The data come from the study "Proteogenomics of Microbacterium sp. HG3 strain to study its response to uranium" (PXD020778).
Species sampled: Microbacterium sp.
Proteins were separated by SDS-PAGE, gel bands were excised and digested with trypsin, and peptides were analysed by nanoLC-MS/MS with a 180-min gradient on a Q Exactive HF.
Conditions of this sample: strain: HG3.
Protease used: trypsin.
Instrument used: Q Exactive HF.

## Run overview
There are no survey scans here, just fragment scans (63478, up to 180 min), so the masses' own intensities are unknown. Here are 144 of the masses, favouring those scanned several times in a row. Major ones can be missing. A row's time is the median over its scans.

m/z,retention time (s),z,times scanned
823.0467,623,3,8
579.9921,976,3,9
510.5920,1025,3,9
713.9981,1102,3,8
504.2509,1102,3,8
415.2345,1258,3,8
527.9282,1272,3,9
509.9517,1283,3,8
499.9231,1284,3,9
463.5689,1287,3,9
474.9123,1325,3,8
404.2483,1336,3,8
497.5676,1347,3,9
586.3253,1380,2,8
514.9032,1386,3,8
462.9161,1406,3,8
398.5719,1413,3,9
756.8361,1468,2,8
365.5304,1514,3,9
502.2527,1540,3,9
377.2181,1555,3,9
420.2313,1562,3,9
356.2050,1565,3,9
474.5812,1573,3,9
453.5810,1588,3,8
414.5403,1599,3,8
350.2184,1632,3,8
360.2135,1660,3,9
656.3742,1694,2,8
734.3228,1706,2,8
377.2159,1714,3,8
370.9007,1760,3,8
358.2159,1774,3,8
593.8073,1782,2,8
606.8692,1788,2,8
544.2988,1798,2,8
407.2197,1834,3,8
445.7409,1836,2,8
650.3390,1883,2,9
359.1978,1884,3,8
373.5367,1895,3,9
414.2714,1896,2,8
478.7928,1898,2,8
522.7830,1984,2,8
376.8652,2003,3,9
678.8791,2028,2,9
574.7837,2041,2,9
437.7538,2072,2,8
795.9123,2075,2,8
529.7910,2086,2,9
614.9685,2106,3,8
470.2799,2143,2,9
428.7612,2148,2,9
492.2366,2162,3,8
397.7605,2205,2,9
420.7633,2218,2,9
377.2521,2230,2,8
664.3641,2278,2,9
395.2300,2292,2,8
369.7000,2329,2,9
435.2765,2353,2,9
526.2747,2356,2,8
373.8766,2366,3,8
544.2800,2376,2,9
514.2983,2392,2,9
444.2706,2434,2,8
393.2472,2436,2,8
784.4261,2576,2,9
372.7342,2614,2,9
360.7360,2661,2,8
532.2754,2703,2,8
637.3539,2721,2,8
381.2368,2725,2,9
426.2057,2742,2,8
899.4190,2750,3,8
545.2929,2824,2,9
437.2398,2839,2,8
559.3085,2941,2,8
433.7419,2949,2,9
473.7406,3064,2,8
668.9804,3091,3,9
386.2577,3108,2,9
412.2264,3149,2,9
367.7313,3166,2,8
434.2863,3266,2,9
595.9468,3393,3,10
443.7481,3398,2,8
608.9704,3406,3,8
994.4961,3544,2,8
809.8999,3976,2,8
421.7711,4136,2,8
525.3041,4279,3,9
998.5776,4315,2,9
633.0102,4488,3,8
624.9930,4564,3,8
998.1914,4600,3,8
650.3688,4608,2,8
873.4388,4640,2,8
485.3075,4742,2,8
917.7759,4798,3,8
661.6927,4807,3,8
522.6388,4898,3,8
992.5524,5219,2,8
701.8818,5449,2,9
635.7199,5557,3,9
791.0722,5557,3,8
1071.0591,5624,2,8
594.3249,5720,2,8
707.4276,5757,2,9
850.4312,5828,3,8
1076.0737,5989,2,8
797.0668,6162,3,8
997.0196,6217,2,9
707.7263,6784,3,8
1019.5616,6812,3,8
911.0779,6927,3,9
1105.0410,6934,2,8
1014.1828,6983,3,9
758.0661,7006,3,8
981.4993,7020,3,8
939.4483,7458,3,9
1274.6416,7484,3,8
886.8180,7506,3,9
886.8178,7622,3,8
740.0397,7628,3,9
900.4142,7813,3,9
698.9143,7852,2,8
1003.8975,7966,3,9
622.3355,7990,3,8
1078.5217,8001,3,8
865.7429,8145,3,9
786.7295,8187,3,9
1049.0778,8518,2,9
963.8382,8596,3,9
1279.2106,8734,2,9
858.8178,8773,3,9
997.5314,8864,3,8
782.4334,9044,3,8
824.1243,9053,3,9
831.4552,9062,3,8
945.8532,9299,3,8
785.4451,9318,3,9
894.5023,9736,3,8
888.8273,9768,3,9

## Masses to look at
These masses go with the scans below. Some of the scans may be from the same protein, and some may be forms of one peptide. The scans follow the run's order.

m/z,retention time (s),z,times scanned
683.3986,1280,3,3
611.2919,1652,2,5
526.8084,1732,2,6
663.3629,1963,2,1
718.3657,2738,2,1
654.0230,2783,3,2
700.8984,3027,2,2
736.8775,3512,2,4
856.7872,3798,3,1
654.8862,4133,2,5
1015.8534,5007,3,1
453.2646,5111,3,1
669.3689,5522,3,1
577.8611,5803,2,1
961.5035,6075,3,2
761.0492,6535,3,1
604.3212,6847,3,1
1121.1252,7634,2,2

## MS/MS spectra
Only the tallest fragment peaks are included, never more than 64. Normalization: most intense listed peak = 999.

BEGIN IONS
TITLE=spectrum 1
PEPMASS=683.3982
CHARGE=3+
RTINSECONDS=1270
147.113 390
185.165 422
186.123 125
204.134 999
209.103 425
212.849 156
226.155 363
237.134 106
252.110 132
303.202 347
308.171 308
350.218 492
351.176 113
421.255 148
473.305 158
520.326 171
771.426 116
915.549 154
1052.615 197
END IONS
Candidate: VLHAVHNPKHEVTIGLVGK
Posterior probability: 99%
Other contenders: none in contention
From: CTP synthase (pyrG, A0AAD3X5P0, Microbacterium maritypicum)
Ion assignments: 204.134 y2; 350.218 b3; 209.103 internal HA; 185.165 a2; 147.113 y1; 226.155 internal PK; 303.202 y3; 308.171 internal HAV; 1052.615 y10; 520.326 b5; 473.305 y5; 915.549 y9; 421.255 b4; 252.110 internal HN; 186.123 y2-18; 771.426 b7; 351.176 internal VHN; 237.134 internal VH

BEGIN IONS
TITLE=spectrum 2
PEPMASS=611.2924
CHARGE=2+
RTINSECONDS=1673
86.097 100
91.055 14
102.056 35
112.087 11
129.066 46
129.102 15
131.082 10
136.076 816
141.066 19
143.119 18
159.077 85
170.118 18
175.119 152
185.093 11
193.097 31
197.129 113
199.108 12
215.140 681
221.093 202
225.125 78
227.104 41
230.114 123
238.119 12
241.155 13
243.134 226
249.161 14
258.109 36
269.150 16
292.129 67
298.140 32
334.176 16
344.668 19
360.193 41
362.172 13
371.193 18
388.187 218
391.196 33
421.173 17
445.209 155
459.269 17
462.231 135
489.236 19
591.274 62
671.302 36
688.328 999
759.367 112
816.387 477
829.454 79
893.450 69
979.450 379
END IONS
Candidate: ELYGAPEASER
Posterior probability: 99%
Other contenders: none in contention
From: CTP synthase (pyrG, A0AAD3X5P0, Microbacterium maritypicum)
Ion assignments: 688.328 y6; 136.076 Imm-Y; 215.140 a2; 816.387 y8; 979.450 y9; 243.134 b2; 388.187 b3-18; 221.093 internal YG; 445.209 b4-18; 175.119 y1; 462.231 y4; 759.367 y7; 86.097 Imm-L/I; 159.077 internal AS; 225.125 b2-18; 292.129 internal YGA; 591.274 y5; 129.066 internal GA; 227.104 internal PE; 671.302 y6-17; 102.056 a1; 391.196 y3; 298.140 internal APE; 193.097 internal YG-28; 141.066 internal AS-18; 344.668 y6^2; 334.176 internal LYG; 199.108 internal PE-28; 112.087 Imm-R-17; 131.082 internal AS-28

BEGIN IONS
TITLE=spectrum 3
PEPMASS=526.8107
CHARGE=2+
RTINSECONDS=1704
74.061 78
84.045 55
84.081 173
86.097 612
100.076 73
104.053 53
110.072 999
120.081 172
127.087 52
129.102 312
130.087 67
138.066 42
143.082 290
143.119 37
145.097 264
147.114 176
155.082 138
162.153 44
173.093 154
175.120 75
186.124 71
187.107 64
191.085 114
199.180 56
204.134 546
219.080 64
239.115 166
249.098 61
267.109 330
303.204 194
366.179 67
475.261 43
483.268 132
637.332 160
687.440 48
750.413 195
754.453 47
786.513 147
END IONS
Relative to scan 1, the neutral mass is about 995.57 Da lighter. The peaks in common include scan 1's y1, y2 and y3.
Candidate: HEVTIGLVGK
Posterior probability: 99%
Other contenders: none in contention
From: CTP synthase (pyrG, A0AAD3X5P0, Microbacterium maritypicum)
Ion assignments: 110.072 Imm-H; 86.097 Imm-L/I; 204.134 y2; 267.109 b2; 129.102 y1-18; 750.413 b7; 303.204 y3; 147.114 y1; 84.081 Imm-K-17; 239.115 a2; 637.332 b6; 786.513 y8; 74.061 Imm-T; 186.124 y2-18; 366.179 b3; 130.087 y1-17; 187.107 y2-17; 249.098 b2-18; 84.045 Imm-E-18; 687.440 y7

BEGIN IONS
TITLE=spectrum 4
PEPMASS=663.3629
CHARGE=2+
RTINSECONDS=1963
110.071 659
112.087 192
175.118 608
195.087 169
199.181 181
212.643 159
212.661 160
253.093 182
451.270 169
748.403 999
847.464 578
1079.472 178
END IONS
Candidate: LLDHVNTSLASR
Posterior probability: 90%
Other contenders: none in contention
From: HAMP domain-containing histidine kinase (NMQ05_06020, A0ACD4B9H4, Microbacterium maritypicum)
Ion assignments: 748.403 y7; 110.071 Imm-H; 175.118 y1; 847.464 y8; 112.087 Imm-R-17; 253.093 internal DH; 199.181 a2

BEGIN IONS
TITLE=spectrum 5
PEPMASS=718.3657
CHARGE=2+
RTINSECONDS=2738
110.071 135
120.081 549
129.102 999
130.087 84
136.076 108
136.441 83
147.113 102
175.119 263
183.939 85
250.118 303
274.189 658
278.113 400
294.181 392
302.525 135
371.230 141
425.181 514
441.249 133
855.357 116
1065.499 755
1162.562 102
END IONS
Candidate: KLEPLYMGDDVR
Posterior probability: 90%
Other contenders: none in contention
Ion assignments: 1065.499 y9; 274.189 y2; 175.119 y1; 371.230 b3; 855.357 y7; 136.076 Imm-Y; 1162.562 b10

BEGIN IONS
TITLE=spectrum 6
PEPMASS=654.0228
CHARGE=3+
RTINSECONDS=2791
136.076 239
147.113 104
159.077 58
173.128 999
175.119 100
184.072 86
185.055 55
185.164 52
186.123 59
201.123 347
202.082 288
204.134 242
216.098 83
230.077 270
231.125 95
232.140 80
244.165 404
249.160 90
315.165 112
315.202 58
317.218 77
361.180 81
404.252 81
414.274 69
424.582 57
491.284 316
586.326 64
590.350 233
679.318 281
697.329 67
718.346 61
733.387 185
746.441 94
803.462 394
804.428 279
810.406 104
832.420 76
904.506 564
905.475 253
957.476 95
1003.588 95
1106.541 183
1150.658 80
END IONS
Candidate: NDTTKHIFVTGGVVSSLGK
Posterior probability: 99%
Other contenders: none in contention
From: CTP synthase (pyrG, A0AAD3X5P0, Microbacterium maritypicum)
Ion assignments: 904.506 y10; 803.462 y9; 491.284 y5; 202.082 a2; 679.318 b6-18; 230.077 b2; 204.134 y2; 590.350 y6; 810.406 b7; 147.113 y1; 957.476 b8; 1003.588 y11; 746.441 y8; 216.098 internal TGG; 404.252 y4; 1150.658 y12; 317.218 y3; 697.329 b6; 186.123 y2-18; 159.077 internal TG
Probable second peptide in the scan: SINSTAFGDVAPK [z=2] - 201.123 b2; 244.165 y2; 315.165 b3; 315.202 y3; 414.274 y4; 733.387 y7; 804.428 y8; 905.475 y9; 1106.541 y11

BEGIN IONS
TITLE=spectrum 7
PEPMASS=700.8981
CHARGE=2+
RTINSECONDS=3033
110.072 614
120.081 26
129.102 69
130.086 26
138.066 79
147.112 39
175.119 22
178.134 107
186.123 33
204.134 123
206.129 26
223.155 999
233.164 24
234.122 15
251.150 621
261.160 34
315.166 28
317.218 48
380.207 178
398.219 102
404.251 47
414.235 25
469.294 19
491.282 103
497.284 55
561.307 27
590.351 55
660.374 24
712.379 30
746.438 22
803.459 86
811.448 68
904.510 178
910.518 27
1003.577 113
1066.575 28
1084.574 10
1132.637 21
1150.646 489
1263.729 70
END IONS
Compared with scan 6, the neutral mass is about 559.26 Da lighter. Shared peaks include that scan's y4, y5, y6, y8, y9, y10, y11 and y12. Moved by the same mass: scan 6's b8 to 398.219 (b3 here).
Candidate: HIFVTGGVVSSLGK
Posterior probability: 99%
Other contenders: none in contention
From: CTP synthase (pyrG, A0AAD3X5P0, Microbacterium maritypicum)
Ion assignments: 223.155 a2; 251.150 b2; 110.072 Imm-H; 1150.646 y12; 904.510 y10; 380.207 b3-18; 204.134 y2; 1003.577 y11; 491.282 y5; 398.219 b3; 803.459 y9; 1263.729 y13; 129.102 y1-18; 811.448 b8; 497.284 b4; 590.351 y6; 317.218 y3; 404.251 y4; 147.112 y1; 261.160 internal IF; 186.123 y2-18; 712.379 b7; 1066.575 b11-18; 315.166 internal VTGG; 910.518 b9; 120.081 Imm-F; 130.086 y1-17; 233.164 internal IF-28; 746.438 y8; 1132.637 y12-18; 469.294 a4; 1084.574 b11

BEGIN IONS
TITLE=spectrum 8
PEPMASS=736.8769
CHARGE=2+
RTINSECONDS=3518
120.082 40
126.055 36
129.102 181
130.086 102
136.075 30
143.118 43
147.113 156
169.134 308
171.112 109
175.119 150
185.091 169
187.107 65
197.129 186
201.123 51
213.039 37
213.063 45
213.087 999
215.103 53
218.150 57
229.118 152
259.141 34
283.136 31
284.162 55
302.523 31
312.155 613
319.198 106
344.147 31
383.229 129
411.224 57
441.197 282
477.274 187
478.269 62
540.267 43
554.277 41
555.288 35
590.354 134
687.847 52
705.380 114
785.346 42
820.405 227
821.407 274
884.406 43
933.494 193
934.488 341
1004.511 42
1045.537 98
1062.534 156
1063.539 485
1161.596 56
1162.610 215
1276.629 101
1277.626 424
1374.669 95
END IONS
Candidate: VPDVEIDDIGTTAK
Posterior probability: 99%
Other contenders: none in contention
Ion assignments: 312.155 b3; 169.134 a2; 441.197 internal PDVE; 820.405 y8; 933.494 y9; 197.129 b2; 129.102 y1-18; 147.113 y1; 1062.534 y10; 590.354 y6; 383.229 a4; 705.380 y7; 319.198 y3; 130.086 y1-17; 1276.629 y12; 218.150 y2; 411.224 b4; 1161.596 y11; 284.162 a3; 201.123 y2-17; 540.267 b5; 344.147 internal DVE

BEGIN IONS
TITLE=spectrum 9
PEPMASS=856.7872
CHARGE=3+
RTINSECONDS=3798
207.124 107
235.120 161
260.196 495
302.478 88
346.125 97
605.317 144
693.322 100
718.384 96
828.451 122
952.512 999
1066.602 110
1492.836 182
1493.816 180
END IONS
Candidate: ERRGEYLGDTVQVIPHITDEIK
Posterior probability: 60%
Other contenders: none in contention
From: CTP synthase (pyrG, A0AAD3X5P0, Microbacterium maritypicum), if the peptide is right
Ion assignments: 952.512 y8; 260.196 y2; 1492.836 y13; 235.120 internal PH; 605.317 y5; 207.124 internal PH-28; 693.322 internal PHITDE; 346.125 internal TDE; 718.384 y6

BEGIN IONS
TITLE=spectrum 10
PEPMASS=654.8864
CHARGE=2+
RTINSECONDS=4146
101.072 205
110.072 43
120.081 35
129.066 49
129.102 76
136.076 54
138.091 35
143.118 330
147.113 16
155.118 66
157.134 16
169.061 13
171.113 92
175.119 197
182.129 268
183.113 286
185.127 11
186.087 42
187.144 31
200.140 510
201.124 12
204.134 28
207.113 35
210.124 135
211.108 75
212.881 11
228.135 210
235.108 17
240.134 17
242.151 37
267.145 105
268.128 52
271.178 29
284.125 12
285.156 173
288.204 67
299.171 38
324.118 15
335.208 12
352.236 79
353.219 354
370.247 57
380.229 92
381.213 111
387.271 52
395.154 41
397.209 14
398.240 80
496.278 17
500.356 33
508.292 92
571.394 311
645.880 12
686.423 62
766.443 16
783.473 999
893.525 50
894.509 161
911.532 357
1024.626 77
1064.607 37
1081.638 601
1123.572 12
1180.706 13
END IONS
Candidate: QVGIQPDALVLR
Posterior probability: 99%
Other contenders: none in contention
From: CTP synthase (pyrG, A0AAD3X5P0, Microbacterium maritypicum)
Ion assignments: 783.473 y7; 1081.638 y10; 200.140 a2; 911.532 y8; 143.118 internal GI-28; 571.394 y5; 228.135 b2; 101.072 a1; 175.119 y1; 285.156 b3; 894.509 y8-17; 210.124 b2-18; 381.213 b4-17; 267.145 b3-18; 380.229 b4-18; 508.292 b5-18; 171.113 internal GI; 398.240 b4; 211.108 b2-17; 288.204 y2; 686.423 y6; 370.247 y3-17; 268.128 b3-17; 387.271 y3; 893.525 y8-18; 299.171 internal GIQ; 242.151 internal IQ; 1064.607 y10-17; 500.356 y4; 271.178 y2-17; 496.278 internal PDALV; 157.134 internal AL-28; 766.443 y7-17; 397.209 internal PDAL; 1180.706 y11; 645.880 precursor-18^2; 284.125 internal PDA; 185.127 internal AL

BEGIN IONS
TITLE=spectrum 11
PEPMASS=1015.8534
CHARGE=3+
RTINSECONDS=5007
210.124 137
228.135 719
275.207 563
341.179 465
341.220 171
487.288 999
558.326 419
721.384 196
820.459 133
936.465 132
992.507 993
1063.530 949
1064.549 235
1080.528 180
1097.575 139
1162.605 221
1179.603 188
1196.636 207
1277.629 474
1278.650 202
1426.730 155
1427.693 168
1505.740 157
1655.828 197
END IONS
Candidate: not identified

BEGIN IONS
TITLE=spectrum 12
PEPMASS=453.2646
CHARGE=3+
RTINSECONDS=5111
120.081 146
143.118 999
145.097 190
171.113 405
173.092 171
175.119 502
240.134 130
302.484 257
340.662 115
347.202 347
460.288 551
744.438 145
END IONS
Candidate: GLTAASLGNLLTAR
Posterior probability: 90%
Other contenders: none in contention
From: CTP synthase (pyrG, A0AAD3X5P0, Microbacterium maritypicum)
Ion assignments: 143.118 a2; 460.288 y4; 175.119 y1; 171.113 b2; 347.202 y3; 145.097 internal TA-28; 173.092 internal TA; 744.438 y7

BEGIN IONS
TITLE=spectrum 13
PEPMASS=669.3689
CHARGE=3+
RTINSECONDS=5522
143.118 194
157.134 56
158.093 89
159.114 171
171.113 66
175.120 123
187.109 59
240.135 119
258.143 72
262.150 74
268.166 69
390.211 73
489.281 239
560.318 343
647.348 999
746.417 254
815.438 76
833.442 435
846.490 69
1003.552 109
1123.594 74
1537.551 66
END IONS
Candidate: unassigned

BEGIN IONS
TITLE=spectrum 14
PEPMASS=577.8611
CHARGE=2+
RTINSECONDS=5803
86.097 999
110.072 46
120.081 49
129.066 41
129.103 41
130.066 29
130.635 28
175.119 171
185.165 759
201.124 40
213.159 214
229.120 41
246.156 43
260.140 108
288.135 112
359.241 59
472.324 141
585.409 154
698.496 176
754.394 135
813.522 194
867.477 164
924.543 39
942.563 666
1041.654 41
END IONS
Candidate: LVEDLLLLAR
Posterior probability: 99%
Other contenders: none in contention
From: HAMP domain-containing histidine kinase (NMQ05_06020, A0ACD4B9H4, Microbacterium maritypicum)
Ion assignments: 86.097 Imm-L/I; 185.165 a2; 942.563 y8; 213.159 b2; 813.522 y7; 698.496 y6; 175.119 y1; 585.409 y5; 472.324 y4; 359.241 y3; 246.156 y2; 229.120 internal VE; 201.124 internal VE-28

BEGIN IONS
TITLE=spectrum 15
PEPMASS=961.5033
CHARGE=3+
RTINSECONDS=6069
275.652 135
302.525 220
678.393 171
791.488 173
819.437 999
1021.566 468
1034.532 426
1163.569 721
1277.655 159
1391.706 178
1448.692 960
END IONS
Candidate: PRPDVIITEVGGTVGDIESQPFLESAR
Posterior probability: 90%
Other contenders: none in contention
From: CTP synthase (pyrG, A0AAD3X5P0, Microbacterium maritypicum)
Ion assignments: 819.437 y7; 1448.692 y13; 1163.569 y10; 1021.566 b9; 1034.532 y9; 1391.706 y12; 791.488 b7; 678.393 b6

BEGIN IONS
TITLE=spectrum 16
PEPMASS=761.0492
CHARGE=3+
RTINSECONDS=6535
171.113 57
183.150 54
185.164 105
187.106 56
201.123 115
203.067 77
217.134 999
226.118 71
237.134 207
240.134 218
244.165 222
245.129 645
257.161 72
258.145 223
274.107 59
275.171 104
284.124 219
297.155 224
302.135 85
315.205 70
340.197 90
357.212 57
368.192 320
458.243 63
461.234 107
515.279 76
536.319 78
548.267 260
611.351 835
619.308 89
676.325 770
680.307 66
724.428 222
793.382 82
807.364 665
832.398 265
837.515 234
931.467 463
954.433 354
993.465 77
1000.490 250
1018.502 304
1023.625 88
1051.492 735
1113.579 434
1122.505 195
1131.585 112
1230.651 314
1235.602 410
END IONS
Candidate: DSVFFVHVSLVPFMGASGEQK
Posterior probability: 99%
Other contenders: none in contention
From: CTP synthase (pyrG, A0AAD3X5P0, Microbacterium maritypicum)
Ion assignments: 217.134 internal PF-28; 676.325 y7; 1051.492 y10; 807.364 y8; 245.129 internal PF; 931.467 b8; 1113.579 b10-18; 954.433 y9; 1230.651 b11; 1018.502 b9; 832.398 b7; 548.267 y5; 1000.490 b9-18; 258.145 y2-17; 284.124 b3-18; 237.134 internal VH; 201.123 internal SL; 1131.585 b10; 461.234 y4; 275.171 y2; 619.308 y6; 302.135 b3; 203.067 b2; 257.161 y2-18; 187.106 internal SV

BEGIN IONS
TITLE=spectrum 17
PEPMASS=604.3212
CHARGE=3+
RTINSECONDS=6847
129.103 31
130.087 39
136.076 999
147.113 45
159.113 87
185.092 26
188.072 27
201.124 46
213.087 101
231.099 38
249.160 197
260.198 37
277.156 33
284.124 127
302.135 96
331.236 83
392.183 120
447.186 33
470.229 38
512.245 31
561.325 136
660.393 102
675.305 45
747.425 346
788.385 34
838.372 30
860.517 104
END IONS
Candidate: YIDLPDAYLSVTEAIK
Posterior probability: 50%
Other contenders: YIDLPDAYLSVTEALK (50%)
The sequence fits with Ile and with Leu.
From: CTP synthase (pyrG, A0AAD3X5P0, Microbacterium maritypicum)
Ion assignments for the leading candidate: 136.076 Imm-Y; 747.425 y7; 249.160 a2; 561.325 y5; 284.124 internal PDA; 392.183 b3; 860.517 y8; 660.393 y6; 213.087 internal PD; 302.135 internal TEA; 331.236 y3; 201.124 internal LS; 147.113 y1; 130.087 y1-17; 231.099 internal TE; 260.198 y2; 788.385 b7; 447.186 internal PDAY; 277.156 b2; 129.103 y1-18; 185.092 internal PD-28

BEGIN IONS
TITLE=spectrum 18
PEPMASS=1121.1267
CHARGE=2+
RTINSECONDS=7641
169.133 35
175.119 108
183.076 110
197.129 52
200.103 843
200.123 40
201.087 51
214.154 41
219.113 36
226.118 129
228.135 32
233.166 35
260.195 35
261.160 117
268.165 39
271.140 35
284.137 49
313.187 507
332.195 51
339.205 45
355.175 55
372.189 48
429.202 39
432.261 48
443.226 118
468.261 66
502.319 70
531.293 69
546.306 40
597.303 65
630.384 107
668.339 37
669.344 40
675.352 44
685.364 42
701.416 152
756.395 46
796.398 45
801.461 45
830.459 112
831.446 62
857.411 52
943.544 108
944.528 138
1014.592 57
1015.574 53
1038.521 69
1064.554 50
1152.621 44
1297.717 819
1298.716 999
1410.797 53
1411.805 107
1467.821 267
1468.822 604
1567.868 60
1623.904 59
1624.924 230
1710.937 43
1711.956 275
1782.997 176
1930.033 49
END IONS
Candidate: AQLFASGVGLPWALEAQELLK
Posterior probability: 90%
Other contenders: none in contention
Ion assignments: 1298.716 y11 M+1; 200.103 b2; 1297.717 y11; 313.187 b3; 1467.821 y13; 701.416 y6; 944.528 b10; 443.226 b4-17; 261.160 internal LF; 830.459 y7; 183.076 b2-17; 943.544 y8; 630.384 y5; 502.319 y4; 531.293 b5; 468.261 internal LPWA; 597.303 internal PWALE; 831.446 b9; 1623.904 y15; 1014.592 y9; 355.175 internal PWA; 1410.797 y12; 332.195 internal LFA; 201.087 internal EA; 284.137 internal PW; 756.395 b8-18; 675.352 b7; 1710.937 y16; 268.165 internal GLP; 668.339 internal PWALEA; 219.113 internal FA; 260.195 y2; 233.166 internal LF-28

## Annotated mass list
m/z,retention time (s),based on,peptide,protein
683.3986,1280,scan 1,VLHAVHNPKHEVTIGLVGK,pyrG
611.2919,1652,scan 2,ELYGAPEASER,pyrG
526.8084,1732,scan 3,HEVTIGLVGK,pyrG
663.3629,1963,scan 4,LLDHVNTSLASR,HAMP domain-containing histidine kinase (A0ACD4B9H4)
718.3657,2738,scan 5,KLEPLYMGDDVR,-
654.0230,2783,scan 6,NDTTKHIFVTGGVVSSLGK,pyrG
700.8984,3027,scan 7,HIFVTGGVVSSLGK,pyrG
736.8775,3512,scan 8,VPDVEIDDIGTTAK,-
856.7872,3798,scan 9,ERRGEYLGDTVQVIPHITDEIK (uncertain),"pyrG, if the peptide is right"
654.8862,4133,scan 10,QVGIQPDALVLR,pyrG
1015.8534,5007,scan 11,unknown,-
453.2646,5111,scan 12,GLTAASLGNLLTAR,pyrG
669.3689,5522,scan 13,unknown,-
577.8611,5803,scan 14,LVEDLLLLAR,HAMP domain-containing histidine kinase (A0ACD4B9H4)
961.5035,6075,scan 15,PRPDVIITEVGGTVGDIESQPFLESAR,pyrG
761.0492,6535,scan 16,DSVFFVHVSLVPFMGASGEQK,pyrG
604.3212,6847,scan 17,YIDLPDAYLSVTEAIK (I or L uncertain),pyrG
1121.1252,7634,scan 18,AQLFASGVGLPWALEAQELLK,-

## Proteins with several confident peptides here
- Scans 1, 2, 3, 6, 7, 10, 12, 15, 16 and 17: 10 peptides of CTP synthase (pyrG, A0AAD3X5P0, Microbacterium maritypicum). These scans cover residues 10-42, 145-171, 180-200, 213-224, 294-328 and 466-476 of its 564 residues. Scan 9 may belong here too.
- Scans 4 and 14: 2 peptides of HAMP domain-containing histidine kinase (NMQ05_06020, A0ACD4B9H4, Microbacterium maritypicum). These scans cover residues 245-256 and 325-334 of its 501 residues.